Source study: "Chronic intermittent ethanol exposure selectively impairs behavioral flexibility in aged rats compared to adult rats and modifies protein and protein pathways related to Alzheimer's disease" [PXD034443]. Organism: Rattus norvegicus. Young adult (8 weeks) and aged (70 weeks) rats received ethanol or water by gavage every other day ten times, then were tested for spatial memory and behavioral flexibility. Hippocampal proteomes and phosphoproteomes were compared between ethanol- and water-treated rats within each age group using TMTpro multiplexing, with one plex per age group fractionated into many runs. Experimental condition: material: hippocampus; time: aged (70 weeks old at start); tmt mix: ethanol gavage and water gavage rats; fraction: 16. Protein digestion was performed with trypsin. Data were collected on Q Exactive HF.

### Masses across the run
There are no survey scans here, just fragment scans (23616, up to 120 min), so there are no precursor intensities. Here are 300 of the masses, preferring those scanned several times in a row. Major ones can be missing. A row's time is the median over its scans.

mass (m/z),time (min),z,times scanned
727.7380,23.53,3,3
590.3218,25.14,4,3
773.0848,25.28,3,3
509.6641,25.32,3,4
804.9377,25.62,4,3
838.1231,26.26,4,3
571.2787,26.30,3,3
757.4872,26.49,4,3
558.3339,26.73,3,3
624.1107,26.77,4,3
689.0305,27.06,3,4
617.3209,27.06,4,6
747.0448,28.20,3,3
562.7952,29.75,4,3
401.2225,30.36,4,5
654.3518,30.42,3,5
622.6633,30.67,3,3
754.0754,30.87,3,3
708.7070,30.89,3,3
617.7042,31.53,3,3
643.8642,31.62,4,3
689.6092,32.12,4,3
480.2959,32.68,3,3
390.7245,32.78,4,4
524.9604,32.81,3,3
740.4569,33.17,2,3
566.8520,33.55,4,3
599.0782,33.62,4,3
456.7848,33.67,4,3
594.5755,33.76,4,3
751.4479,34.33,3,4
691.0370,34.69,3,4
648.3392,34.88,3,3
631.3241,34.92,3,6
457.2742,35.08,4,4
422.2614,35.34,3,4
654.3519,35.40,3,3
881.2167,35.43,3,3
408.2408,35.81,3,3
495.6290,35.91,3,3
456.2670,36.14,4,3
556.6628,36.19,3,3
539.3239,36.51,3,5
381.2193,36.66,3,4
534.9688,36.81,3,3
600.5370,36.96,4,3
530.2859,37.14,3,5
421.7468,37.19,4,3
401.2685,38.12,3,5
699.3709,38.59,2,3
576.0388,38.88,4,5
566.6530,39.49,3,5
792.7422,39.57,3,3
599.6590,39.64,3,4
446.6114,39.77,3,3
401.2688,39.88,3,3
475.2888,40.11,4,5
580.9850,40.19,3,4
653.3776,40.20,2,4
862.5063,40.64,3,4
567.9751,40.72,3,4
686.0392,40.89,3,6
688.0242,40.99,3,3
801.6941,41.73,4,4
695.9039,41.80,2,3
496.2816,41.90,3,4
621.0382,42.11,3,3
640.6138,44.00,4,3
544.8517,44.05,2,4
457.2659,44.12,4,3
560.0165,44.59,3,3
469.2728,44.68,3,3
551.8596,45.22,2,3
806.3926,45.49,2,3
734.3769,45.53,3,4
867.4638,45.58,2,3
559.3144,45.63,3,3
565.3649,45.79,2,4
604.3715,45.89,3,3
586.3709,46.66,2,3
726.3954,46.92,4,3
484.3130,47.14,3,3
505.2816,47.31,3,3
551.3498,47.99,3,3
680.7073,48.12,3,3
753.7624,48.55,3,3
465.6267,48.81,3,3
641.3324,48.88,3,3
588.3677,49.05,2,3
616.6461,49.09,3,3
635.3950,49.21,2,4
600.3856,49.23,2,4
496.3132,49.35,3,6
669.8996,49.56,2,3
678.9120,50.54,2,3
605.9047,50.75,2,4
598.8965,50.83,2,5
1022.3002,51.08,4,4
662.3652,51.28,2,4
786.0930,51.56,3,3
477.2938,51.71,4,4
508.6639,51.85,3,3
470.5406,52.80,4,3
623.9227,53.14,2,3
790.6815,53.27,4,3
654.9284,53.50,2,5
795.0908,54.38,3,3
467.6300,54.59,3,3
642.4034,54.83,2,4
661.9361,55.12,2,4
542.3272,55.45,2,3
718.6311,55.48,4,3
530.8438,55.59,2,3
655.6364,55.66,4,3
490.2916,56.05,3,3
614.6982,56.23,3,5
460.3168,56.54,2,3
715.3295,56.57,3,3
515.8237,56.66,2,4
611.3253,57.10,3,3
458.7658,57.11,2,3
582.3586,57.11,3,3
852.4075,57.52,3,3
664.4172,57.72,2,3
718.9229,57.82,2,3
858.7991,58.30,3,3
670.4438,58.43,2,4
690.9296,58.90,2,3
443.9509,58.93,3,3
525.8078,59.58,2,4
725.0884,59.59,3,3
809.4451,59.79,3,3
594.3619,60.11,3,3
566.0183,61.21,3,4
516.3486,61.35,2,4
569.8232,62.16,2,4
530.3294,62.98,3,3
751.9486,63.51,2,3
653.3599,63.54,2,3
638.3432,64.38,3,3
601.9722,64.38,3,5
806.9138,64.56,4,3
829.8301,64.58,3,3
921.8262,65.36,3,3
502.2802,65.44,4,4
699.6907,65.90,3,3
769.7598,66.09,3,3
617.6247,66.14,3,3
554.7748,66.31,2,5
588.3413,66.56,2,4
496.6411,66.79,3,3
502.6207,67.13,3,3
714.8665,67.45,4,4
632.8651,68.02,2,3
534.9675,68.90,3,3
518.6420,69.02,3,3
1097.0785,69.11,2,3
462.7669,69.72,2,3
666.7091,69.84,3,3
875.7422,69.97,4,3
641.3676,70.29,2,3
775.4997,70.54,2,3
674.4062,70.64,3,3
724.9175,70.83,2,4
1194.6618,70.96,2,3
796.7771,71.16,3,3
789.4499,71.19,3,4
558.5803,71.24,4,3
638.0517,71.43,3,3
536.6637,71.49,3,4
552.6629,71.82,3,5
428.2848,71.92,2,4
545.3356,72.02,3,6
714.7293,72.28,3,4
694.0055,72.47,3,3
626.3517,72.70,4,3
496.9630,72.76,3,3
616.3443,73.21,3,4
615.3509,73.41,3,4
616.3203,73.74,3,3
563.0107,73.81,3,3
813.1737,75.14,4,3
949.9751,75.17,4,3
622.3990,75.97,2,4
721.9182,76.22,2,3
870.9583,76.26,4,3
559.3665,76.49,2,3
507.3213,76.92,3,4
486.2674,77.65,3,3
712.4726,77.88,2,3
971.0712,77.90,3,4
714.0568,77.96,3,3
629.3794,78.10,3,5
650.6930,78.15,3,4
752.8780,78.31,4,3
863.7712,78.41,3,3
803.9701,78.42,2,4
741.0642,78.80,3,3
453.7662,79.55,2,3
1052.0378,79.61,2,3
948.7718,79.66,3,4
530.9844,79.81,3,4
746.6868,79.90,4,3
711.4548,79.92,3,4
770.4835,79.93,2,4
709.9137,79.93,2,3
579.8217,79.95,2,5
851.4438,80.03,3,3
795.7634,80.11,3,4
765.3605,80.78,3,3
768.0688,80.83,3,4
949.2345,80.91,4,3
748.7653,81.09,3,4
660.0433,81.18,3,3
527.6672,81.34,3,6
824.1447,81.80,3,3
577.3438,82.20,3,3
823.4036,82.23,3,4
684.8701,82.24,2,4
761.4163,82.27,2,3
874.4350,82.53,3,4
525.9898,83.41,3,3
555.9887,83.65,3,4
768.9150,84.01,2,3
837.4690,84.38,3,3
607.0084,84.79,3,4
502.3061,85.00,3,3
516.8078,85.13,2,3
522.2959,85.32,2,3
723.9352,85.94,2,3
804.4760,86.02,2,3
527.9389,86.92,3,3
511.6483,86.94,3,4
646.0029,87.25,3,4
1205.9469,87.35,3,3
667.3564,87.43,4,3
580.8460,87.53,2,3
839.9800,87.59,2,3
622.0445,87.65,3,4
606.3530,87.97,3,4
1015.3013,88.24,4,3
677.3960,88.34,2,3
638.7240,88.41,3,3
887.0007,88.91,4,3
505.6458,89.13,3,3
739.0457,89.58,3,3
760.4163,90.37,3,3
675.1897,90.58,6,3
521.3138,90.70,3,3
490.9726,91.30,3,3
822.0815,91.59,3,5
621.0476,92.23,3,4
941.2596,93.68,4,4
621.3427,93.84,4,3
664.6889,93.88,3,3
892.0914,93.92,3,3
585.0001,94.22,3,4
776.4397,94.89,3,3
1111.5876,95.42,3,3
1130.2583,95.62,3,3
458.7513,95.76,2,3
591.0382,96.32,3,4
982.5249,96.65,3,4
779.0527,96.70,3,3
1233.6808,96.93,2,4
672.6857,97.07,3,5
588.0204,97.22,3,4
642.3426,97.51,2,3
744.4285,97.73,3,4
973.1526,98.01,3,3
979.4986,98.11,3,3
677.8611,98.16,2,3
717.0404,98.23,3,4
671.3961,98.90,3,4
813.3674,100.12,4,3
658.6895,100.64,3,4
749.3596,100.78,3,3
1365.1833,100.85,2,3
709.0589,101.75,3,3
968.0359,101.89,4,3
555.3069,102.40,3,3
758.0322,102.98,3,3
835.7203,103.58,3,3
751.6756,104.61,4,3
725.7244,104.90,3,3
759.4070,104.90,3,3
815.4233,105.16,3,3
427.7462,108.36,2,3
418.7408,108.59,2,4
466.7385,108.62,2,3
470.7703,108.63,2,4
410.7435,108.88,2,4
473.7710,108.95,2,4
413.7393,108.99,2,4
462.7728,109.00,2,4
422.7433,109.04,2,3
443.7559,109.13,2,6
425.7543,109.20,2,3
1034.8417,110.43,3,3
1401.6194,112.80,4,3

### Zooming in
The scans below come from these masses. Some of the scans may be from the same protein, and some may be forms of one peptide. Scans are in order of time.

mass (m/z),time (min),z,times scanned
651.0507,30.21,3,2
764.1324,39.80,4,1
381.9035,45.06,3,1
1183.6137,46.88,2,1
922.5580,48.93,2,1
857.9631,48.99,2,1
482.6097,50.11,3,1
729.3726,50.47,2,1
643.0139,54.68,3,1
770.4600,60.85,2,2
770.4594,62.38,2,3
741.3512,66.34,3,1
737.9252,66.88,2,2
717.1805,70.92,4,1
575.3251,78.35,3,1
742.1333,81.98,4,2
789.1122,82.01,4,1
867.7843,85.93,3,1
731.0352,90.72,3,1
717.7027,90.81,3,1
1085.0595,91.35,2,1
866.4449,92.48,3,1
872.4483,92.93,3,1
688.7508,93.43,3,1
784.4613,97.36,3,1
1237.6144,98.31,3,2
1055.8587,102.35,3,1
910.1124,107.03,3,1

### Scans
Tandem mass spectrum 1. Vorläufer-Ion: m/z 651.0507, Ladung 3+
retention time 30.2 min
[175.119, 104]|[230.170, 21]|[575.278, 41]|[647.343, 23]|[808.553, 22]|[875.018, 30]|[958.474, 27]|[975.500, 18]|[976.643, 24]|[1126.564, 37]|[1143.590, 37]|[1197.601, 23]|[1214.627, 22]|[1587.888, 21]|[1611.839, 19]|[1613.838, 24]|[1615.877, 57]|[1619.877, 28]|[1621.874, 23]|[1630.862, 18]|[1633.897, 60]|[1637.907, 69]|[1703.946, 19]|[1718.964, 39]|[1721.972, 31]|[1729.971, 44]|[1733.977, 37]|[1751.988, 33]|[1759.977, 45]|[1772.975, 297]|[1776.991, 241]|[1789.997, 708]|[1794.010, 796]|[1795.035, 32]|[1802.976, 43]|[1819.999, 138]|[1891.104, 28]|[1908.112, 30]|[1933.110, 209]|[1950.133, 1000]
Sequence: (+304.21)-K(+304.21)APAPFRPSSER
Confidence: very likely, 90%
From: Tankyrase 1 binding protein 1 (Tnks1bp1, D3ZF26)
Peak assignments:
m/z 175.119: y1
m/z 575.278: y5
m/z 1126.564: y10-17
m/z 1143.590: y10
m/z 958.474: y8-17
m/z 976.643: b4
m/z 1197.601: y11-17
m/z 808.553: b2
m/z 1214.627: y11
m/z 975.500: y8

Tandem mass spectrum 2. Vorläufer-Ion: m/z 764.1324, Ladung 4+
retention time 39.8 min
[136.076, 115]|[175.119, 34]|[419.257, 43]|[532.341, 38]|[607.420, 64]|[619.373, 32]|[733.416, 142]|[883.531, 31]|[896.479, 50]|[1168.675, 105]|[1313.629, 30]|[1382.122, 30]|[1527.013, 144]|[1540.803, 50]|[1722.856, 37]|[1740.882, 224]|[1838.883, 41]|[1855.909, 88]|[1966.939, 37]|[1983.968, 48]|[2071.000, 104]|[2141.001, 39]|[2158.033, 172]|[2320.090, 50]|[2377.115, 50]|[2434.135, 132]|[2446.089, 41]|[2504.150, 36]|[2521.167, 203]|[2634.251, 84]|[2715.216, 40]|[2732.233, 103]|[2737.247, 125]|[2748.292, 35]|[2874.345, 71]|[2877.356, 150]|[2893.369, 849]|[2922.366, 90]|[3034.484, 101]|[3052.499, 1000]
Sequence: (+304.21)-NLSGGYSSQDAEEQDREFEK(+304.21)R
Confidence: near certain, 99%
From: Tankyrase 1 binding protein 1 (Tnks1bp1, D3ZF26)
Peak assignments:
m/z 1740.882: y11
m/z 2158.033: y15
m/z 733.416: b5
m/z 136.076: imm Y
m/z 1168.675: y6
m/z 2071.000: y14
m/z 1855.909: y12
m/z 607.420: y2
m/z 896.479: b6
m/z 1540.803: y9
m/z 1983.968: y13
m/z 419.257: b1
m/z 1838.883: y12-17
m/z 2141.001: y15-17
m/z 532.341: b2
m/z 1966.939: y13-17
m/z 2504.150: y19-18
m/z 175.119: y1
m/z 619.373: b3
m/z 883.531: y4
m/z 1313.629: b10

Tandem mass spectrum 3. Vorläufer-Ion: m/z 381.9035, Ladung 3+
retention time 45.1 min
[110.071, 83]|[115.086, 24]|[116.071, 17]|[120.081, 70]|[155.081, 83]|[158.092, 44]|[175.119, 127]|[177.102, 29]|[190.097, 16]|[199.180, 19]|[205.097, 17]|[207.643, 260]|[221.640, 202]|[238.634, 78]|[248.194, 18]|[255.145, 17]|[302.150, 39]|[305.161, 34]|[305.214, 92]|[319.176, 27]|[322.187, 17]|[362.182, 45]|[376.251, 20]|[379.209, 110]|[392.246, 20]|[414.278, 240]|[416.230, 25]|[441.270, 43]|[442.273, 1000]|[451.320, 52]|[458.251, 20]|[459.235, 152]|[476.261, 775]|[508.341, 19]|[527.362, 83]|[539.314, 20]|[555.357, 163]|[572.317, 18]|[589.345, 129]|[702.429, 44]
Sequence: (+304.21)-HILPGFR
Confidence: near certain, 99%
From: DAB2 interacting protein (Dab2ip, A0A8I6A0J3)
Peak assignments:
m/z 442.273: b1
m/z 476.261: y4
m/z 414.278: a1
m/z 221.640: b1^2+
m/z 555.357: b2
m/z 459.235: y4-17
m/z 589.345: y5
m/z 175.119: y1
m/z 379.209: y3
m/z 305.214: intact tag
m/z 155.081: PG internal
m/z 527.362: a2
m/z 110.071: imm H
m/z 238.634: y4^2+
m/z 120.081: imm F
m/z 362.182: y3-17
m/z 158.092: y1-17
m/z 702.429: y6
m/z 302.150: PGF internal
m/z 305.161: y2-17
m/z 177.102: GF-28 internal
m/z 458.251: y4-18
m/z 572.317: y5-17
m/z 205.097: GF internal
m/z 322.187: y2

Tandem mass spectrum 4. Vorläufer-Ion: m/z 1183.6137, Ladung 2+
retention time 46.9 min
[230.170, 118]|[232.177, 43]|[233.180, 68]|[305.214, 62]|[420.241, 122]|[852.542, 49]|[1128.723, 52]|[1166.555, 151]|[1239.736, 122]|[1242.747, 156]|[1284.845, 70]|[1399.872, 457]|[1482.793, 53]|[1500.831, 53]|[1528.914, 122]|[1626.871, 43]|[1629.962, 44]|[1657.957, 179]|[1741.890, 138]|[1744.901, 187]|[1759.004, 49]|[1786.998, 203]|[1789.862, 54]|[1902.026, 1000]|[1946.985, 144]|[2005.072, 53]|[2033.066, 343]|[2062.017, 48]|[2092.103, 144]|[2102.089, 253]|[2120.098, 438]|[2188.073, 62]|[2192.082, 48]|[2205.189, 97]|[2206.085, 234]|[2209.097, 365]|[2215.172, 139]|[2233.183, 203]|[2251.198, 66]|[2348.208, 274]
Sequence: (+304.21)-DK(+304.21)K(+304.21)DEEEDMSLD
Confidence: near certain, 99%
From: Proteasomal ubiquitin receptor ADRM1 (Adrm1, Q9JMB5)
Peak assignments:
m/z 1902.026: b8
m/z 1399.872: b4
m/z 2120.098: b10
m/z 2033.066: b9
m/z 2102.089: b10-18
m/z 1786.998: b7
m/z 2233.183: b11
m/z 1657.957: b6
m/z 1946.985: y11
m/z 2092.103: a10
m/z 2215.172: b11-18
m/z 1528.914: b5
m/z 420.241: b1
m/z 2205.189: a11
m/z 1284.845: b3
m/z 305.214: intact tag
m/z 2005.072: a9
m/z 852.542: b2
m/z 1759.004: a7
m/z 1629.962: a6

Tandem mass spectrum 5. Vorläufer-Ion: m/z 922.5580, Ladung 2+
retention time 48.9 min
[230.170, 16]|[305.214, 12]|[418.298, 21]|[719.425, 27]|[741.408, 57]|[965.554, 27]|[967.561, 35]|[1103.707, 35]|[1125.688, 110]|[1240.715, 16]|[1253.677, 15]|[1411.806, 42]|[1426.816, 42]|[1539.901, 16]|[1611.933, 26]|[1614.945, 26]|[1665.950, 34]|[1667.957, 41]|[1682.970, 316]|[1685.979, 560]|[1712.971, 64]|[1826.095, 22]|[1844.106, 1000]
Sequence: (+304.21)-LSVDYGK(+304.21)K(+304.21) plus a sodium ion in place of a proton (+21.982 Da), site not determined
Confidence: toss-up, 40%
From: Tubulin alpha-1B chain (Tuba1b, Q6P9V9) (or a close relative), if the peptide is right
Peak assignments:
m/z 1844.106: prec
m/z 741.408: b4
m/z 1426.816: y7
m/z 1103.707: y4
m/z 418.298: b1
m/z 1240.715: y5
m/z 305.214: intact tag

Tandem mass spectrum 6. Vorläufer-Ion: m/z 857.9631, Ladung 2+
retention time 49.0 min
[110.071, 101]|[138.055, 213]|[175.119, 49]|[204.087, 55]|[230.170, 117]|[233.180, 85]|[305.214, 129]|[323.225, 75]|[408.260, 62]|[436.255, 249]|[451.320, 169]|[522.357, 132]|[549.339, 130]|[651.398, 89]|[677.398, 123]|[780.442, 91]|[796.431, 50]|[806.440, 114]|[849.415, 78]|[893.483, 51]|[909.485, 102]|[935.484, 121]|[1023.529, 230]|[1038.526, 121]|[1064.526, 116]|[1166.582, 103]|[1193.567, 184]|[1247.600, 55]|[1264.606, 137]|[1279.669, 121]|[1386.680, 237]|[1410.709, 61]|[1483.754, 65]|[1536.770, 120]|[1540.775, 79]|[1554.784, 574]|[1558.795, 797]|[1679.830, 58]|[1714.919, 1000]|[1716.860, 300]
Sequence: (+304.21)-MLQEEEEAK(+304.21)
Confidence: near certain, 99%
From: Capping protein inhibiting regulator of actin dynamics (Cracd, A0ABK0LCY4)
Peak assignments:
m/z 1714.919: prec
m/z 436.255: b1
m/z 1193.567: b7
m/z 451.320: y1
m/z 1264.606: b8
m/z 522.357: y2
m/z 549.339: b2
m/z 305.214: intact tag
m/z 677.398: b3
m/z 1279.669: y8
m/z 935.484: b5
m/z 1038.526: y6
m/z 1064.526: b6
m/z 806.440: b4
m/z 1166.582: y7
m/z 909.485: y5
m/z 780.442: y4
m/z 651.398: y3
m/z 408.260: a1

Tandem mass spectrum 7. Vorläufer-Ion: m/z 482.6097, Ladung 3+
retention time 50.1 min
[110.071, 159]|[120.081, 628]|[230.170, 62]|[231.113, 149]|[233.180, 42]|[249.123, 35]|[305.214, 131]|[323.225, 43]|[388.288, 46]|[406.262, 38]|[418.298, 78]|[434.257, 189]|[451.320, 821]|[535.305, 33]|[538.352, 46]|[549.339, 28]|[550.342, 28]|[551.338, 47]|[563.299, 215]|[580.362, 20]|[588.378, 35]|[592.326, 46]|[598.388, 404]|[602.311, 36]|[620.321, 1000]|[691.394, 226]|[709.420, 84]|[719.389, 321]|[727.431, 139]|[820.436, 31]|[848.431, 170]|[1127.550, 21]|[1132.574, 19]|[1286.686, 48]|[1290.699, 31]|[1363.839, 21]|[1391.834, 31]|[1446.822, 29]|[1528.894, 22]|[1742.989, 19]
Sequence: (+304.21)-EEGVEFK(+304.21)
Confidence: near certain, 99%
From: Dihydrolipoyl dehydrogenase, mitochondrial (Dld, Q6P6R2)
Peak assignments:
m/z 620.321: b3
m/z 451.320: y1
m/z 120.081: imm F
m/z 598.388: y2
m/z 719.389: b4
m/z 691.394: a4
m/z 563.299: b2
m/z 434.257: b1
m/z 848.431: b5
m/z 727.431: y3
m/z 305.214: intact tag
m/z 709.420: y3-18
m/z 592.326: a3
m/z 406.262: a1
m/z 602.311: b3-18
m/z 535.305: a2
m/z 820.436: a5

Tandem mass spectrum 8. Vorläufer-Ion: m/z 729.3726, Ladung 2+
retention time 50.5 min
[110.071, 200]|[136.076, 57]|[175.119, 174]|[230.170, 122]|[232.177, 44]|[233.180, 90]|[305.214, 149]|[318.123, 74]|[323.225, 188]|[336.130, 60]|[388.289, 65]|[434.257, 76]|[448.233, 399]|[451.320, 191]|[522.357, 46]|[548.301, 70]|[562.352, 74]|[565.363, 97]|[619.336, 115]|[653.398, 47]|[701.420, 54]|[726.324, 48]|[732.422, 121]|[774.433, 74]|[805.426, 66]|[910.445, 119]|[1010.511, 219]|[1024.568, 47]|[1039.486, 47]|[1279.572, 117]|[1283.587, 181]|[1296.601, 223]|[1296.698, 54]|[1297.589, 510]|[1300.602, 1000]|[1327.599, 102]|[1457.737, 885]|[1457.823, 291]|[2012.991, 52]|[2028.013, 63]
Sequence: (+304.21)-NEAIYDIC(+57.02)R
Confidence: near certain, 99%
From: Tubulin alpha-1B chain (Tuba1b, Q6P9V9) (or a close relative)
Peak assignments:
m/z 1457.737: prec
m/z 448.233: y3
m/z 1010.511: b6
m/z 175.119: y1
m/z 305.214: intact tag
m/z 732.422: b4
m/z 910.445: y7
m/z 619.336: b3
m/z 318.123: y2-17
m/z 548.301: b2
m/z 136.076: imm Y
m/z 726.324: y5
m/z 1039.486: y8

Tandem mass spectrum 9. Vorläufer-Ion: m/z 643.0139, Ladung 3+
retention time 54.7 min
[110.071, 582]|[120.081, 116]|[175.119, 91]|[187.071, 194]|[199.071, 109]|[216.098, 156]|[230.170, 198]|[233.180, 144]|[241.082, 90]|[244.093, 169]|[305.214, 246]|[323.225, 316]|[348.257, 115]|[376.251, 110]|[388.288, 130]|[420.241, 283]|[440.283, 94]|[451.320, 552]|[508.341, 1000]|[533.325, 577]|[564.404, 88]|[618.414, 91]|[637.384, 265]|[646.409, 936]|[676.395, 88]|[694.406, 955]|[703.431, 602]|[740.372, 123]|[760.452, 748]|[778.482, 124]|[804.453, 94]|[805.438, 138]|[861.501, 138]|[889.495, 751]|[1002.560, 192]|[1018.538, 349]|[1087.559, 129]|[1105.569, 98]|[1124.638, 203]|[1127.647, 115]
Sequence: (+304.21)-DLLGGEESQGEGK(+304.21)
Confidence: near certain, 99%
From: Similar to paraneoplastic antigen (Predicted) (Cdr2l, A6HKM0)
Peak assignments:
m/z 508.341: y2
m/z 694.406: y4
m/z 646.409: b3
m/z 889.495: b6
m/z 760.452: b5
m/z 703.431: b4
m/z 533.325: b2
m/z 451.320: y1
m/z 1018.538: b7
m/z 420.241: b1
m/z 637.384: y3
m/z 305.214: intact tag
m/z 187.071: GE internal
m/z 244.093: GGE internal
m/z 216.098: SQ internal
m/z 805.438: y5-17
m/z 861.501: a6
m/z 1087.559: b8-18
m/z 1105.569: b8
m/z 804.453: y5-18
m/z 618.414: a3
m/z 676.395: y4-18

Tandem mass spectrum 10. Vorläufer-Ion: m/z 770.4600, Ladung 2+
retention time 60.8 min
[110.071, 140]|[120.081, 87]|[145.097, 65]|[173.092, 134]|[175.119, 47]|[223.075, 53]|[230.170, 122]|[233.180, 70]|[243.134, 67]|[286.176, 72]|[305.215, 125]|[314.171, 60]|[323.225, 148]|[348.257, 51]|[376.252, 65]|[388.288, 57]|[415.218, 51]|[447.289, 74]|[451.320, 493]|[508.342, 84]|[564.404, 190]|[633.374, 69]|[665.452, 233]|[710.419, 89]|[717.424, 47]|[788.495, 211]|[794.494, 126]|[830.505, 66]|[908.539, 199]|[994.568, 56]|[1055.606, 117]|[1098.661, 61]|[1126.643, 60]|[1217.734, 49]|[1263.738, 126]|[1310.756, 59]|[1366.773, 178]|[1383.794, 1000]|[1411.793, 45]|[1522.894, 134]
Sequence: (+304.21)-AAVNGLW(+15.99)GK(+304.21)
Confidence: very likely, 90%
From: Hemoglobin subunit beta-1 (Hbb, P02091) (or a close relative)
Peak assignments:
m/z 451.320: y1
m/z 305.215: intact tag
m/z 710.419: y3
m/z 508.342: y2
m/z 447.289: b2
m/z 830.505: b6
m/z 376.252: b1
m/z 994.568: y6
m/z 348.257: a1
m/z 717.424: b5

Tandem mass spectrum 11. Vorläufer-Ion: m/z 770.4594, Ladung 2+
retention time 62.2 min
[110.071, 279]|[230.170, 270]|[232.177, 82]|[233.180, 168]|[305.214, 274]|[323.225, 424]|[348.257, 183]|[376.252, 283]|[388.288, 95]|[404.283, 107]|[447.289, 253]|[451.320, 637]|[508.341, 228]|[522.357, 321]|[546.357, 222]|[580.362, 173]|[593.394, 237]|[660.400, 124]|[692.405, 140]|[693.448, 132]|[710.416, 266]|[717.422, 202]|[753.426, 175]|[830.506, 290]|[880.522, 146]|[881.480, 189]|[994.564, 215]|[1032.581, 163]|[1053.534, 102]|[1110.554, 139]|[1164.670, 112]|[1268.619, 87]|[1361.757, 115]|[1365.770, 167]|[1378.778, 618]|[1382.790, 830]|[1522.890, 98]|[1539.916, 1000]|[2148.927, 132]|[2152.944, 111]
Same precursor as scan 10. Shared peaks include that scan's b1, b2, b5, b6, y1, y2, y3 and y6.
Sequence: (+304.21)-AAVNGLW(+15.99)GK(+304.21)
Confidence: very likely, 90%
From: Hemoglobin subunit beta-1 (Hbb, P02091) (or a close relative)
Peak assignments:
m/z 1539.916: prec
m/z 451.320: y1
m/z 830.506: b6
m/z 376.252: b1
m/z 305.214: intact tag
m/z 710.416: y3
m/z 447.289: b2
m/z 508.341: y2
m/z 546.357: b3
m/z 994.564: y6
m/z 717.422: b5
m/z 348.257: a1
m/z 1032.581: b7
m/z 880.522: y5
m/z 692.405: y3-18
m/z 660.400: b4
m/z 1164.670: y8

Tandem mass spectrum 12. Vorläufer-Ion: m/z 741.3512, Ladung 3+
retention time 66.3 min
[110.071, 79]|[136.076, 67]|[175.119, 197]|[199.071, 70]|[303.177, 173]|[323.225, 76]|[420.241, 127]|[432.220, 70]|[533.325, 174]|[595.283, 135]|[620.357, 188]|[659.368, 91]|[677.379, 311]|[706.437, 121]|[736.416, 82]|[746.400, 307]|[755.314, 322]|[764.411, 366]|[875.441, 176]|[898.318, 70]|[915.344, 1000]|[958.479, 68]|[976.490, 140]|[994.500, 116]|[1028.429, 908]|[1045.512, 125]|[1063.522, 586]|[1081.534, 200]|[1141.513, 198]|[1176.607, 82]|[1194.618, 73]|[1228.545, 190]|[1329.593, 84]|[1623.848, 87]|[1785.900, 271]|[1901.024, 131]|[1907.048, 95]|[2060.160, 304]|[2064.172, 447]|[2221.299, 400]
Sequence: (+304.21)-DLSGSETSIIC(+57.02)C(+57.02)YEQR
Confidence: near certain, 99%
From: Valosin containing protein lysine methyltransferase (Vcpkmt, A0A8I5ZQ50)
Peak assignments:
m/z 915.344: y6
m/z 1028.429: y7
m/z 1063.522: b8-18
m/z 764.411: b5
m/z 755.314: y5
m/z 677.379: b4
m/z 746.400: b5-18
m/z 1081.534: b8
m/z 1141.513: y8
m/z 175.119: y1
m/z 1228.545: y9
m/z 620.357: b3
m/z 875.441: b6-18
m/z 533.325: b2
m/z 303.177: y2
m/z 976.490: b7-18
m/z 595.283: y4
m/z 420.241: b1
m/z 994.500: b7
m/z 659.368: b4-18
m/z 1329.593: y10
m/z 1176.607: b9-18
m/z 736.416: a5
m/z 1194.618: b9
m/z 898.318: y6-17
m/z 432.220: y3
m/z 136.076: imm Y

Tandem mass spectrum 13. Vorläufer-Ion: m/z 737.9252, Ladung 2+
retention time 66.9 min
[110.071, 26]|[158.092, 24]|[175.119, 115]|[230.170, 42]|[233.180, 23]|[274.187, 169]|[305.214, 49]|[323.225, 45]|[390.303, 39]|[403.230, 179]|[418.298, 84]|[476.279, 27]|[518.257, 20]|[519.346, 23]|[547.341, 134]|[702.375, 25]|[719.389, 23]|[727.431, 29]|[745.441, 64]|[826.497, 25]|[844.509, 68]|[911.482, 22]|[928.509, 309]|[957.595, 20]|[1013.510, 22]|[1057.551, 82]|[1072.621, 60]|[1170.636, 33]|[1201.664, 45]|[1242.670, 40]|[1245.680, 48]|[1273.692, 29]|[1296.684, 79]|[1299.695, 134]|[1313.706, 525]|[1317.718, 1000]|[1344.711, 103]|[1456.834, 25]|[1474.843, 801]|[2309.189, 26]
Sequence: (+304.21)-LEPTVIDEVR
Confidence: near certain, 99%
From: Tubulin alpha-1B chain (Tuba1b, Q6P9V9) (or a close relative)
Peak assignments:
m/z 1474.843: prec
m/z 928.509: y8
m/z 403.230: y3
m/z 274.187: y2
m/z 547.341: b2
m/z 175.119: y1
m/z 418.298: b1
m/z 1057.551: y9
m/z 844.509: b5
m/z 745.441: b4
m/z 1072.621: b7
m/z 305.214: intact tag
m/z 1201.664: b8
m/z 390.303: a1
m/z 727.431: b4-18
m/z 826.497: b5-18
m/z 158.092: y1-17
m/z 519.346: a2
m/z 911.482: y8-17
m/z 518.257: y4
m/z 957.595: b6

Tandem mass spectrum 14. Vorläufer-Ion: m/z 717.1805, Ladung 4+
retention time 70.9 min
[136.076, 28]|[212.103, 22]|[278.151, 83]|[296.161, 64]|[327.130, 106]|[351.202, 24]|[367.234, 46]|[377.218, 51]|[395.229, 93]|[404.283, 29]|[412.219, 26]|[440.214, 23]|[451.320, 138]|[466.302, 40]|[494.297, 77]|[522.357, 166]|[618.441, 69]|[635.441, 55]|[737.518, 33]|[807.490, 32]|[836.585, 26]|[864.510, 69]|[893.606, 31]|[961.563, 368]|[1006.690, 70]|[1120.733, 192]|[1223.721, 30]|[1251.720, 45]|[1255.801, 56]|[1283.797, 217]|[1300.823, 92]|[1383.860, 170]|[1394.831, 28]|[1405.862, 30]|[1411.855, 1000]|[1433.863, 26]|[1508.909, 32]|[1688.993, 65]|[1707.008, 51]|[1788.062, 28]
Sequence: (+304.21)-K(+304.21)VGINYQPPTVVPGGDLAK(+304.21)
Confidence: near certain, 99%
From: Tubulin alpha-1B chain (Tuba1b, Q6P9V9) (or a close relative)
Peak assignments:
m/z 1411.855: b7
m/z 961.563: y7
m/z 1283.797: b6
m/z 1120.733: b5
m/z 1383.860: a7
m/z 522.357: y2
m/z 451.320: y1
m/z 327.130: PGGD internal
m/z 395.229: PPTV internal
m/z 278.151: PPT-18 internal
m/z 494.297: PPTVV internal
m/z 1006.690: b4
m/z 864.510: y6
m/z 1688.993: b10-18
m/z 296.161: PPT internal
m/z 1255.801: a6
m/z 635.441: y3
m/z 1707.008: b10
m/z 737.518: b1
m/z 1508.909: b8
m/z 807.490: y5
m/z 893.606: b3
m/z 1394.831: b7-17
m/z 1788.062: b11-18
m/z 136.076: imm Y
m/z 836.585: b2
m/z 440.214: PGGDL internal
m/z 212.103: PGG internal

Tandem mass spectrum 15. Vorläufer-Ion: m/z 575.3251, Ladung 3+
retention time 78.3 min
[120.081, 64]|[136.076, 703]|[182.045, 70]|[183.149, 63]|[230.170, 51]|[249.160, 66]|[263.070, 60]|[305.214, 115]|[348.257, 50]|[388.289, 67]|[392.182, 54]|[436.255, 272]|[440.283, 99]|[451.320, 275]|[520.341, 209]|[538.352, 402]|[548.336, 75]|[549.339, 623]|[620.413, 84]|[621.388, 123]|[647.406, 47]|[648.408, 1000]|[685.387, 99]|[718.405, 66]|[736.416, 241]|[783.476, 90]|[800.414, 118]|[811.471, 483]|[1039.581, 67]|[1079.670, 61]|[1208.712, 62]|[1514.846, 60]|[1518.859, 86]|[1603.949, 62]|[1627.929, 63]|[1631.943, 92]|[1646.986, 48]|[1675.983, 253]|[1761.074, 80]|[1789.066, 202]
Sequence: (+304.21)-MLVYLDM(+15.99)SK(+304.21)
Confidence: near certain, 99%
From: Leucine-rich repeat-containing protein 7 (Lrrc7, P70587)
Peak assignments:
m/z 648.408: b3
m/z 136.076: imm Y
m/z 549.339: b2
m/z 811.471: b4
m/z 538.352: y2
m/z 451.320: y1
m/z 436.255: b1
m/z 736.416: y4-64
m/z 520.341: y2-18
m/z 621.388: y3-64
m/z 800.414: y4
m/z 305.214: intact tag
m/z 685.387: y3
m/z 783.476: a4
m/z 620.413: a3
m/z 1039.581: b6
m/z 263.070: DM(+15.99) internal
m/z 392.182: YLD internal

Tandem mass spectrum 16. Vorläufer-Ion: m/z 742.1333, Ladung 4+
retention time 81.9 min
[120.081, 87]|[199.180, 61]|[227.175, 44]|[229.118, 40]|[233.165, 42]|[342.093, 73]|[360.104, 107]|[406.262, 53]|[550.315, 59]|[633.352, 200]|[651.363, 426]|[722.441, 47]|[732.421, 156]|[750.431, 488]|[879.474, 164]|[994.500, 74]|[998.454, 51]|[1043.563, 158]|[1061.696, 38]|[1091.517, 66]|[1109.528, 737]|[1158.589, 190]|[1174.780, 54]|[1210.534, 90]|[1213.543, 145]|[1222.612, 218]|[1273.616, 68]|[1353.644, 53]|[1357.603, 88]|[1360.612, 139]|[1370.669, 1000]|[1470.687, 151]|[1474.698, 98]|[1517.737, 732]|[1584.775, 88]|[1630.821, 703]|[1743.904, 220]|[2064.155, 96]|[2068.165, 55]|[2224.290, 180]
Sequence: (+304.21)-TSGTVEDDLIIFPDDC(+57.02)EFK(+304.21)R
Confidence: near certain, 99%
From: Proteasomal ubiquitin receptor ADRM1 (Adrm1, Q9JMB5)
Peak assignments:
m/z 1370.669: y8
m/z 1109.528: b8
m/z 1517.737: y9
m/z 1630.821: y10
m/z 750.431: b5
m/z 651.363: b4
m/z 1743.904: y11
m/z 1222.612: b9
m/z 633.352: b4-18
m/z 1158.589: y6
m/z 879.474: b6
m/z 1043.563: y5
m/z 732.421: b5-18
m/z 360.104: EDD internal
m/z 120.081: imm F
m/z 994.500: b7
m/z 342.093: EDD-18 internal
m/z 1273.616: y7
m/z 1091.517: b8-18
m/z 199.180: LI-28 internal
m/z 550.315: b3
m/z 1353.644: y8-17
m/z 406.262: b1
m/z 722.441: a5
m/z 227.175: LI internal
m/z 229.118: VE internal

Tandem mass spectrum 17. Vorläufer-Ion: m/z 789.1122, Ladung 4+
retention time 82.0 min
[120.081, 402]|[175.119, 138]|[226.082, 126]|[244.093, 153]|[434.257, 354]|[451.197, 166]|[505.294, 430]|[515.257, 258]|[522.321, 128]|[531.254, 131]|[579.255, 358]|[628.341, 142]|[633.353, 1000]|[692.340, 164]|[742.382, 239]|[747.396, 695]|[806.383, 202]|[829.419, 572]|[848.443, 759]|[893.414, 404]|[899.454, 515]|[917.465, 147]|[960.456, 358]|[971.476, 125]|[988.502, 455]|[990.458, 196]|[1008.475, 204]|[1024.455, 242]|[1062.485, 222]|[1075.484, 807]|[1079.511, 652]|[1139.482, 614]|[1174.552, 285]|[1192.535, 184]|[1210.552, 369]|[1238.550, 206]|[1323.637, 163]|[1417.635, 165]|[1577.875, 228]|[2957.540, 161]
Sequence: (+304.21)-EAQNTC(+57.02)AMLTTFNEVDMSNIQEM(+15.99)R
Confidence: near certain, 99%
From: Dihydrolipoyllysine-residue succinyltransferase component of 2-oxoglutarate dehydrogenase complex, mitochondrial (Dlst, Q01205)
Peak assignments:
m/z 633.353: b3
m/z 1075.484: y9-64
m/z 848.443: b5
m/z 747.396: b4
m/z 1079.511: b7
m/z 1139.482: y9
m/z 829.419: y7-64
m/z 505.294: b2
m/z 893.414: y7
m/z 120.081: imm F
m/z 1210.552: b8
m/z 960.456: y8-64
m/z 579.255: y4
m/z 434.257: b1
m/z 1174.552: y10-64
m/z 515.257: y4-64
m/z 1024.455: y8
m/z 742.382: y6-64
m/z 1062.485: b7-17
m/z 1238.550: y10
m/z 1008.475: b6
m/z 806.383: y6
m/z 990.458: b6-18
m/z 1192.535: b8-18
m/z 451.197: y3
m/z 1417.635: y12-64
m/z 692.340: y5
m/z 1323.637: b9
m/z 244.093: NE internal
m/z 628.341: y5-64
m/z 175.119: y1
m/z 226.082: NE-18 internal

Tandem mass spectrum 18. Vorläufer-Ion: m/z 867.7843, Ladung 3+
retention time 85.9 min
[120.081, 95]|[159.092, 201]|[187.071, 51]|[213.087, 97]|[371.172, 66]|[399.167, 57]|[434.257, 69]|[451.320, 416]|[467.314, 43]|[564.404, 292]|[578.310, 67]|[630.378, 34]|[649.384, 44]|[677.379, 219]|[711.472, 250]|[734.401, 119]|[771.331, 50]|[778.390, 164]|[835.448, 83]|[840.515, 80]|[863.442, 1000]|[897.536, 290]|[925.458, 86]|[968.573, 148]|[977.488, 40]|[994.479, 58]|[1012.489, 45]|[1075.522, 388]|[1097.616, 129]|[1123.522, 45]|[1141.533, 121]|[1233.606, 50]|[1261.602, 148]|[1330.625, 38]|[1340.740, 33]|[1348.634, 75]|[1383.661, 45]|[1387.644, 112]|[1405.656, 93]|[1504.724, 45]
Sequence: (+304.21)-ESGVGEPDWSGVEAGEFLK(+304.21)
Confidence: near certain, 99%
From: Tankyrase 1 binding protein 1 (Tnks1bp1, D3ZF26)
Peak assignments:
m/z 863.442: b6
m/z 451.320: y1
m/z 1075.522: b8
m/z 564.404: y2
m/z 897.536: y5
m/z 711.472: y3
m/z 677.379: b4
m/z 159.092: imm W
m/z 968.573: y6
m/z 1261.602: b9
m/z 1097.616: y7
m/z 734.401: b5
m/z 1387.644: b11-18
m/z 213.087: PD internal
m/z 120.081: imm F
m/z 1405.656: b11
m/z 835.448: a6
m/z 840.515: y4
m/z 1348.634: b10
m/z 434.257: b1
m/z 578.310: b3
m/z 399.167: PDW internal
m/z 187.071: GE internal
m/z 1233.606: a9
m/z 1504.724: b12
m/z 649.384: a4
m/z 1330.625: b10-18
m/z 1340.740: y10

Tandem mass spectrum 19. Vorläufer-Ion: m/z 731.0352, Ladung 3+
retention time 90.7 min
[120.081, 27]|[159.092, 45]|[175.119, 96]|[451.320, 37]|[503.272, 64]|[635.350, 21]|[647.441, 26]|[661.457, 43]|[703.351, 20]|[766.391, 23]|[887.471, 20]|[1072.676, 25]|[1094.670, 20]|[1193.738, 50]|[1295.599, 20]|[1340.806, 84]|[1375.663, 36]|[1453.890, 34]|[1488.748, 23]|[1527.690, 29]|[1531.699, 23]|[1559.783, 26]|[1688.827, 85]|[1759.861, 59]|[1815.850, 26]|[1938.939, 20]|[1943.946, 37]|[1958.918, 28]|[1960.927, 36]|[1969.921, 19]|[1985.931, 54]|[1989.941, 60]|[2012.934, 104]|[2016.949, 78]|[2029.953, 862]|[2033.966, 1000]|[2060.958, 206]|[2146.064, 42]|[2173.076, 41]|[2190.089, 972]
Sequence: unidentified

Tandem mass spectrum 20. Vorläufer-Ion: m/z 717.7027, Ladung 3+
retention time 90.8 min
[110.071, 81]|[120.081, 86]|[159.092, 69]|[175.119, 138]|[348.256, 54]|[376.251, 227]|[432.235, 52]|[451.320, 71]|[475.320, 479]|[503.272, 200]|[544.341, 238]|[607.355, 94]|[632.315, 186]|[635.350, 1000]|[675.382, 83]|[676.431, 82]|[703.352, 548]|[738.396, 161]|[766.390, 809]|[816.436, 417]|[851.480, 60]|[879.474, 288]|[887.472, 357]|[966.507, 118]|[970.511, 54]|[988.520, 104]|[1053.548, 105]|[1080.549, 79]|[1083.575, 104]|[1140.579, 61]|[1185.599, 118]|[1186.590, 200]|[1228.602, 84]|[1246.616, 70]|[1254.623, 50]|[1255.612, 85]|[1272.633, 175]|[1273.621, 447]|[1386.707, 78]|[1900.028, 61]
Sequence: (+304.21)-AVC(+57.02)MLSNT(-18.01)TAIAEAWAR
Confidence: likely, 70%
Competing matches: (+304.21)-AVC(+57.02)MLSNTT(-18.01)AIAEAWAR (long shot, 20%)
The doubt is over which residue is modified.
From: Tubulin alpha-1B chain (Tuba1b, Q6P9V9) (or a close relative)
Peak assignments for the first candidate:
m/z 635.350: b3
m/z 766.390: b4
m/z 703.352: y6
m/z 475.320: b2
m/z 816.436: y7
m/z 887.472: y8
m/z 879.474: b5
m/z 376.251: b1
m/z 503.272: y4
m/z 632.315: y5
m/z 1272.633: y12
m/z 738.396: a4
m/z 175.119: y1
m/z 966.507: b6
m/z 1185.599: y11
m/z 1053.548: y10-18
m/z 988.520: y9
m/z 607.355: a3
m/z 1255.612: y12-17
m/z 1080.549: b7
m/z 1246.616: b9-18
m/z 159.092: imm W
m/z 851.480: a5
m/z 348.256: a1
m/z 970.511: y9-18
m/z 432.235: y3
m/z 1254.623: y12-18

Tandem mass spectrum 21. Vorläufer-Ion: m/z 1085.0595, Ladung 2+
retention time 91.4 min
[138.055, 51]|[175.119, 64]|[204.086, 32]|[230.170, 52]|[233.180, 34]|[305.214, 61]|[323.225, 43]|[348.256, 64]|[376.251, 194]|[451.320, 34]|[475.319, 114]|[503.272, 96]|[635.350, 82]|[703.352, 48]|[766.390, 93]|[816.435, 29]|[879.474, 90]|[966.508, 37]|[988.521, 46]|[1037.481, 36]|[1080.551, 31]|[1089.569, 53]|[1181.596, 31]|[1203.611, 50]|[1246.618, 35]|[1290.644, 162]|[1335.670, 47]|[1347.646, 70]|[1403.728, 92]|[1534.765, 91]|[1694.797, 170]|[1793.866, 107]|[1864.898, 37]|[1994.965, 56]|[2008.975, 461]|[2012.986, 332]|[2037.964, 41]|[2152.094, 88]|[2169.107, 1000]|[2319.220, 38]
Sequence: (+304.21)-AVC(+57.02)MLSNTTAIAEAWAR
Confidence: near certain, 99%
From: Tubulin alpha-1B chain (Tuba1b, Q6P9V9) (or a close relative)
Peak assignments:
m/z 2169.107: prec
m/z 376.251: b1
m/z 1694.797: y15
m/z 1290.644: y12
m/z 475.319: b2
m/z 1793.866: y16
m/z 503.272: y4
m/z 766.390: b4
m/z 1403.728: y13
m/z 1534.765: y14
m/z 879.474: b5
m/z 635.350: b3
m/z 175.119: y1
m/z 348.256: a1
m/z 305.214: intact tag
m/z 1089.569: y10
m/z 1203.611: y11
m/z 703.352: y6
m/z 1335.670: b10-18
m/z 988.521: y9
m/z 966.508: b6
m/z 1080.551: b7
m/z 1181.596: b8
m/z 816.435: y7

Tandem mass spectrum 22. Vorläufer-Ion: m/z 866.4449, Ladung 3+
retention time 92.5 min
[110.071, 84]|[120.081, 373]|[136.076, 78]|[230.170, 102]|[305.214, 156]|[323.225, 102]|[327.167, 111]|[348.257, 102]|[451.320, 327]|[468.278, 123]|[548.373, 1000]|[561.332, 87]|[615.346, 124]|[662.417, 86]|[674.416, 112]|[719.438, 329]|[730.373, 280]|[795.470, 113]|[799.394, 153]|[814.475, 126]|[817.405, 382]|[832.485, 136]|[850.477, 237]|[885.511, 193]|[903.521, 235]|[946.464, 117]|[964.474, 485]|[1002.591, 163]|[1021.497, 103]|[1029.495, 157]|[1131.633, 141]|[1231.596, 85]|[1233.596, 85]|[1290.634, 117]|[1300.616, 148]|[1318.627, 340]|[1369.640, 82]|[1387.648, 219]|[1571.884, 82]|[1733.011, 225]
Sequence: (+304.21)-YFDSFGD(-18.01)LSSASAIMGNPK(+304.21)
Confidence: likely, 70%
Competing matches: (+304.21)-YFDSFGDLS(-18.01)SASAIMGNPK(+304.21) (long shot, 15%)
The doubt is over which residue is modified.
From: Hemoglobin subunit beta-1 (Hbb, P02091) (or a close relative)
Peak assignments for the first candidate:
m/z 548.373: y2
m/z 964.474: b5
m/z 817.405: b4
m/z 120.081: imm F
m/z 1318.627: b9
m/z 719.438: y4
m/z 451.320: y1
m/z 730.373: b3
m/z 850.477: y5
m/z 1387.648: b10-18
m/z 305.214: intact tag
m/z 799.394: b4-18
m/z 1300.616: b9-18
m/z 615.346: b2
m/z 468.278: b1
m/z 946.464: b5-18
m/z 1290.634: a9
m/z 1021.497: b6
m/z 662.417: y3
m/z 1231.596: b8
m/z 136.076: imm Y

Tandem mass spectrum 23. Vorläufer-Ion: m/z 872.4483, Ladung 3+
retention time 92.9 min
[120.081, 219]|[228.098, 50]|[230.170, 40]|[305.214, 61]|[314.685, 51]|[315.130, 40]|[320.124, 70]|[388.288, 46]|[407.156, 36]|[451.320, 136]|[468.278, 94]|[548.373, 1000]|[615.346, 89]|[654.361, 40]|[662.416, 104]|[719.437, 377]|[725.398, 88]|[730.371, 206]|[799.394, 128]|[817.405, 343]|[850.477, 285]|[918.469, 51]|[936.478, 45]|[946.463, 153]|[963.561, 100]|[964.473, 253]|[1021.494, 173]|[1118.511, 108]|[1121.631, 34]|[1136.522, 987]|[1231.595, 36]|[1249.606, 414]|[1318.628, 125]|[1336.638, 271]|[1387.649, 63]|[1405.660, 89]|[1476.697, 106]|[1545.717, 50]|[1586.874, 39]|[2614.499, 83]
Sequence: (+304.21)-YFDSFGDLSSASAIMGNPK(+304.21)
Confidence: near certain, 99%
From: Hemoglobin subunit beta-1 (Hbb, P02091) (or a close relative)
Peak assignments:
m/z 548.373: y2
m/z 1136.522: b7
m/z 1249.606: b8
m/z 719.437: y4
m/z 817.405: b4
m/z 850.477: y5
m/z 1336.638: b9
m/z 964.473: b5
m/z 120.081: imm F
m/z 730.371: b3
m/z 1021.494: b6
m/z 946.463: b5-18
m/z 451.320: y1
m/z 799.394: b4-18
m/z 1318.628: b9-18
m/z 1118.511: b7-18
m/z 1476.697: b11-18
m/z 662.416: y3
m/z 963.561: y6
m/z 468.278: b1
m/z 1405.660: b10-18
m/z 615.346: b2
m/z 320.124: FGD internal
m/z 305.214: intact tag
m/z 936.478: a5
m/z 407.156: DSFG internal
m/z 1231.595: b8-18
m/z 1121.631: y8

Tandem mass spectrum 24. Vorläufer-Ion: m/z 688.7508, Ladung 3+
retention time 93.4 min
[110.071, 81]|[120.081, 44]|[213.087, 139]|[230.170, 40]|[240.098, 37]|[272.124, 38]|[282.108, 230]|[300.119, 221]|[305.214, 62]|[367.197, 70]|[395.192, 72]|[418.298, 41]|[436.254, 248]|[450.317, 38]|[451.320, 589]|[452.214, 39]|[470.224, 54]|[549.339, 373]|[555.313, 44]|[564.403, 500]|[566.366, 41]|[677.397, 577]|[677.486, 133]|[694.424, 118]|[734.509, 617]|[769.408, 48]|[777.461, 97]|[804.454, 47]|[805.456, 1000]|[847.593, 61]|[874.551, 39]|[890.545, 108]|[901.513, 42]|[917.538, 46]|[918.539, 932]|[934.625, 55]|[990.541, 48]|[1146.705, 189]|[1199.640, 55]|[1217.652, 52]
Sequence: (+304.21)-MLQQLPDSIGLLK(+304.21)
Confidence: near certain, 99%
From: Leucine-rich repeat-containing protein 7 (Lrrc7, P70587)
Peak assignments:
m/z 805.456: b4
m/z 918.539: b5
m/z 734.509: y4
m/z 451.320: y1
m/z 677.397: b3
m/z 564.403: y2
m/z 549.339: b2
m/z 436.254: b1
m/z 282.108: PDS-18 internal
m/z 300.119: PDS internal
m/z 1146.705: y8
m/z 213.087: PD internal
m/z 677.486: y3
m/z 694.424: y10^2+
m/z 890.545: a5
m/z 777.461: a4
m/z 305.214: intact tag
m/z 847.593: y5
m/z 1199.640: b8-18
m/z 934.625: y6
m/z 470.224: PDSIG internal
m/z 1217.652: b8
m/z 901.513: b5-17

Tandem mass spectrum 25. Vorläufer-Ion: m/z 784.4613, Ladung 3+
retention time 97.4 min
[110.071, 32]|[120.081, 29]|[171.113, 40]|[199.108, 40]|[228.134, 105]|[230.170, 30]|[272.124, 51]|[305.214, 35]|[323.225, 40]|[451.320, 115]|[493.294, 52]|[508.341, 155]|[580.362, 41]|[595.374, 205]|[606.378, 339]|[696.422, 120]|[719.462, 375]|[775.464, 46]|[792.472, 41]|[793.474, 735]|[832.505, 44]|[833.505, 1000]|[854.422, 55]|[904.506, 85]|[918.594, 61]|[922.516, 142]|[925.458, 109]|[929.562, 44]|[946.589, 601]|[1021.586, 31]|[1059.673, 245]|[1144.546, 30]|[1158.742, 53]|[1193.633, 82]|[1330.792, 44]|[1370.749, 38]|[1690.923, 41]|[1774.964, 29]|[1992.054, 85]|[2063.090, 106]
Sequence: (+304.21)-STIINILVGDVEPTSGK(+304.21)
Confidence: near certain, 99%
From: Cholesterol transporter ABCA5 (Abca5, Q8CF82)
Peak assignments:
m/z 833.505: b5
m/z 793.474: y5
m/z 946.589: b6
m/z 719.462: b4
m/z 606.378: b3
m/z 1059.673: b7
m/z 595.374: y3
m/z 508.341: y2
m/z 922.516: y6
m/z 696.422: y4
m/z 451.320: y1
m/z 228.134: IN internal
m/z 904.506: y6-18
m/z 1193.633: y9
m/z 918.594: a6
m/z 1158.742: b8
m/z 493.294: b2
m/z 272.124: VGD internal
m/z 775.464: y5-18
m/z 1330.792: b10
m/z 929.562: b6-17
m/z 171.113: PT-28 internal
m/z 199.108: PT internal
m/z 305.214: intact tag
m/z 1021.586: y7

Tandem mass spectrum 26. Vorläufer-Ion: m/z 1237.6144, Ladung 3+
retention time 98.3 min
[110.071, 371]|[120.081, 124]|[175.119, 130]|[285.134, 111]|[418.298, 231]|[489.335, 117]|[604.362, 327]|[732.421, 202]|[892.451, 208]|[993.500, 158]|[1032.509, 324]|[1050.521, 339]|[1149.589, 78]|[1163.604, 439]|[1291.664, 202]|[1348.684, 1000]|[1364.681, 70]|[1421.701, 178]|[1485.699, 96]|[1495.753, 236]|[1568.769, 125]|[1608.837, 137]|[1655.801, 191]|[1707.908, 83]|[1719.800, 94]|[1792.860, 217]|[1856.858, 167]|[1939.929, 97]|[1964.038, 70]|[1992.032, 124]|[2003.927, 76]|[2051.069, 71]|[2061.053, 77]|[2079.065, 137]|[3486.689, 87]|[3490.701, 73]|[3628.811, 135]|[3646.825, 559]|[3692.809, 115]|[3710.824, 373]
Sequence: (+304.21)-LADQC(+57.02)TGLQGFLVFHSFGGGTGSGFTSLLM(+15.99)ER
Confidence: near certain, 99%
From: Tubulin alpha-1B chain (Tuba1b, Q6P9V9) (or a close relative)
Peak assignments:
m/z 1348.684: b10
m/z 1163.604: b8
m/z 3710.824: prec
m/z 110.071: imm H
m/z 1050.521: b7
m/z 604.362: b3
m/z 1032.509: b7-18
m/z 1495.753: b11
m/z 418.298: b1
m/z 1792.860: y18-64
m/z 892.451: b5
m/z 1291.664: b9
m/z 732.421: b4
m/z 1655.801: y17-64
m/z 1421.701: y15-64
m/z 1856.858: y18
m/z 993.500: b6
m/z 2079.065: b16
m/z 1608.837: b12
m/z 175.119: y1
m/z 1568.769: y16-64
m/z 120.081: imm F
m/z 1992.032: b15
m/z 489.335: b2
m/z 285.134: FH internal
m/z 1939.929: y19-64
m/z 1485.699: y15
m/z 1719.800: y17
m/z 1707.908: b13
m/z 1149.589: y11-64
m/z 2061.053: b16-18
m/z 2003.927: y19
m/z 2051.069: a16
m/z 1964.038: a15
m/z 1364.681: y14-64

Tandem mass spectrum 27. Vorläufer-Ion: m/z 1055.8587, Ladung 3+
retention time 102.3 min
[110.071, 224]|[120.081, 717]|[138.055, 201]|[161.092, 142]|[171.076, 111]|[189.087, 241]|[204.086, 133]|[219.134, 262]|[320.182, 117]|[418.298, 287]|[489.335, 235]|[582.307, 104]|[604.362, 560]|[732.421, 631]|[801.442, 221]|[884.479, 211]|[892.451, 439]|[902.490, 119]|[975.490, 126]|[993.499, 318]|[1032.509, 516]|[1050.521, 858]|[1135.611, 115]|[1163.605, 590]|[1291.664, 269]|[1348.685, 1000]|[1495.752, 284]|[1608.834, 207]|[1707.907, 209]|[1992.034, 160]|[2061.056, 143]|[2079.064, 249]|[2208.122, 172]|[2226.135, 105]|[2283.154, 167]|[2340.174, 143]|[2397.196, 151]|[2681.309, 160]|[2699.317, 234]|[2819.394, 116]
Compared with scan 26, the neutral mass is about 545.27 Da lighter. Shared peaks include that scan's b8, b9, b10, b11, b12, b13, b15 and b16.
Sequence: (+304.21)-LADQC(+57.02)TGLQGFLVFHSFGGGTGSGFTSL
Confidence: near certain, 99%
From: Tubulin alpha-1B chain (Tuba1b, Q6P9V9) (or a close relative)
Peak assignments:
m/z 1348.685: b10
m/z 1050.521: b7
m/z 120.081: imm F
m/z 732.421: b4
m/z 1163.605: b8
m/z 604.362: b3
m/z 1032.509: b7-18
m/z 892.451: b5
m/z 993.499: b6
m/z 418.298: b1
m/z 1495.752: b11
m/z 1291.664: b9
m/z 219.134: y2
m/z 2079.064: b16
m/z 189.087: TS internal
m/z 489.335: b2
m/z 2699.317: b24
m/z 110.071: imm H
m/z 1707.907: b13
m/z 1608.834: b12
m/z 2208.122: b17-18
m/z 2283.154: b18
m/z 1992.034: b15
m/z 2681.309: b24-18
m/z 2397.196: b20
m/z 2340.174: b19
m/z 2061.056: b16-18
m/z 161.092: TS-28 internal
m/z 975.490: b6-18
m/z 320.182: y3
m/z 1135.611: a8
m/z 171.076: TS-18 internal
m/z 2226.135: b17

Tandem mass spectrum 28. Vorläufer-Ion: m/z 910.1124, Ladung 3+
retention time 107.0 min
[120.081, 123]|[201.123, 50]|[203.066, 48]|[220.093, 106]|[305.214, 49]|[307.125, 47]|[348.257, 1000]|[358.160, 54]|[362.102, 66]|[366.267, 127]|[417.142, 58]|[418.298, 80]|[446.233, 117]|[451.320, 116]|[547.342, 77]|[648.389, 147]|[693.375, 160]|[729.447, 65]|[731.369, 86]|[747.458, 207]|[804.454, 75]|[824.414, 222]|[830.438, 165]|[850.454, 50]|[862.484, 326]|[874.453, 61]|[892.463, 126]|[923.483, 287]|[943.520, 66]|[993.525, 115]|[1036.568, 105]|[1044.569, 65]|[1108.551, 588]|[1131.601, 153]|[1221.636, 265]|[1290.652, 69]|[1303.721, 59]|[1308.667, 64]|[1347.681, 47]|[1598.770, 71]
Sequence: (+304.21)-IETVDMDISGC(+57.02)EALEDLLLSSN
Confidence: near certain, 99%
From: Leucine-rich repeat-containing protein 7 (Lrrc7, P70587)
Peak assignments:
m/z 1108.551: b7
m/z 862.484: b5
m/z 1221.636: b8
m/z 747.458: b4
m/z 648.389: b3
m/z 993.525: b6
m/z 220.093: y2
m/z 418.298: b1
m/z 547.342: b2
m/z 1290.652: b9-18
m/z 362.102: DMD internal
m/z 729.447: b4-18
m/z 1308.667: b9
m/z 358.160: LED internal
m/z 305.214: intact tag
m/z 203.066: y2-17
m/z 307.125: y3
m/z 1347.681: b10-18

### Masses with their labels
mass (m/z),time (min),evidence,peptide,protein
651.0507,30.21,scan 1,(+304.21)-K(+304.21)APAPFRPSSER,Tnks1bp1
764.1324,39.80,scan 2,(+304.21)-NLSGGYSSQDAEEQDREFEK(+304.21)R,Tnks1bp1
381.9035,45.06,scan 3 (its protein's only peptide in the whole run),(+304.21)-HILPGFR,Dab2ip (rests on one peptide)
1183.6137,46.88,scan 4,(+304.21)-DK(+304.21)K(+304.21)DEEEDMSLD,Adrm1
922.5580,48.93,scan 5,(+304.21)-LSVDYGK(+304.21)K(+304.21) with a sodium ion in place of a proton (+21.982 Da) (unlocalised) (only a guess),"Tuba1b (or a close relative), if the peptide is right"
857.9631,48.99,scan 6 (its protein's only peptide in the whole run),(+304.21)-MLQEEEEAK(+304.21),Cracd (rests on one peptide)
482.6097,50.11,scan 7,(+304.21)-EEGVEFK(+304.21),Dld
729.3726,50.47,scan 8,(+304.21)-NEAIYDIC(+57.02)R,Tuba1b (or a close relative)
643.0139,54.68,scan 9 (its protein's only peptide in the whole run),(+304.21)-DLLGGEESQGEGK(+304.21),Cdr2l (rests on one peptide)
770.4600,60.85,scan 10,(+304.21)-AAVNGLW(+15.99)GK(+304.21),Hbb (or a close relative)
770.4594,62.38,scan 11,(+304.21)-AAVNGLW(+15.99)GK(+304.21),Hbb (or a close relative)
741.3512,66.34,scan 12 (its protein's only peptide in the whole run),(+304.21)-DLSGSETSIIC(+57.02)C(+57.02)YEQR,Vcpkmt (rests on one peptide)
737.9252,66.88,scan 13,(+304.21)-LEPTVIDEVR,Tuba1b (or a close relative)
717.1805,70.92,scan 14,(+304.21)-K(+304.21)VGINYQPPTVVPGGDLAK(+304.21),Tuba1b (or a close relative)
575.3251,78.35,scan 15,(+304.21)-MLVYLDM(+15.99)SK(+304.21),Lrrc7
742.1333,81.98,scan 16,(+304.21)-TSGTVEDDLIIFPDDC(+57.02)EFK(+304.21)R,Adrm1
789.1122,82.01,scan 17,(+304.21)-EAQNTC(+57.02)AMLTTFNEVDMSNIQEM(+15.99)R,Dlst
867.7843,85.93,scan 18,(+304.21)-ESGVGEPDWSGVEAGEFLK(+304.21),Tnks1bp1
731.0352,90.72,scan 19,unknown,-
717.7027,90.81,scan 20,(+304.21)-AVC(+57.02)MLSNT(-18.01)TAIAEAWAR (site uncertain),Tuba1b (or a close relative)
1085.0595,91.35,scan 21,(+304.21)-AVC(+57.02)MLSNTTAIAEAWAR,Tuba1b (or a close relative)
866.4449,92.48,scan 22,(+304.21)-YFDSFGD(-18.01)LSSASAIMGNPK(+304.21) (site uncertain),Hbb (or a close relative)
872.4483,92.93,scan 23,(+304.21)-YFDSFGDLSSASAIMGNPK(+304.21),Hbb (or a close relative)
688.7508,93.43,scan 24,(+304.21)-MLQQLPDSIGLLK(+304.21),Lrrc7
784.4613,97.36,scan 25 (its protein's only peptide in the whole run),(+304.21)-STIINILVGDVEPTSGK(+304.21),Abca5 (rests on one peptide)
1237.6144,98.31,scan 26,(+304.21)-LADQC(+57.02)TGLQGFLVFHSFGGGTGSGFTSLLM(+15.99)ER,Tuba1b (or a close relative)
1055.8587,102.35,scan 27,(+304.21)-LADQC(+57.02)TGLQGFLVFHSFGGGTGSGFTSL,Tuba1b (or a close relative)
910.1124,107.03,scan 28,(+304.21)-IETVDMDISGC(+57.02)EALEDLLLSSN,Lrrc7

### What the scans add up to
- Scans 1, 2 and 18: 3 peptides of Tankyrase 1 binding protein 1 (Tnks1bp1, D3ZF26). These scans cover residues 139-150, 901-921 and 1230-1248 of its 1705 residues.
- Scans 4 and 16: 2 peptides of Proteasomal ubiquitin receptor ADRM1 (Adrm1, Q9JMB5). These scans cover residues 65-84 and 396-407 of its 407 residues.
- Scans 8, 13, 14, 20, 21, 26 and 27: 6 peptides of Tubulin alpha-1B chain (Tuba1b, Q6P9V9). These scans cover residues 70-79, 125-156, 206-214, 352-370 and 374-390 of its 451 residues. Each could also come from a close relative. Scan 5 may belong here too.
- Scans 10, 11, 22 and 23: 2 peptides of Hemoglobin subunit beta-1 (Hbb, P02091). These scans cover residues 10-18 and 42-60 of its 147 residues.
- Scans 15, 24 and 28: 3 peptides of Leucine-rich repeat-containing protein 7 (Lrrc7, P70587). These scans cover residues 231-239 and 242-276 of its 1490 residues.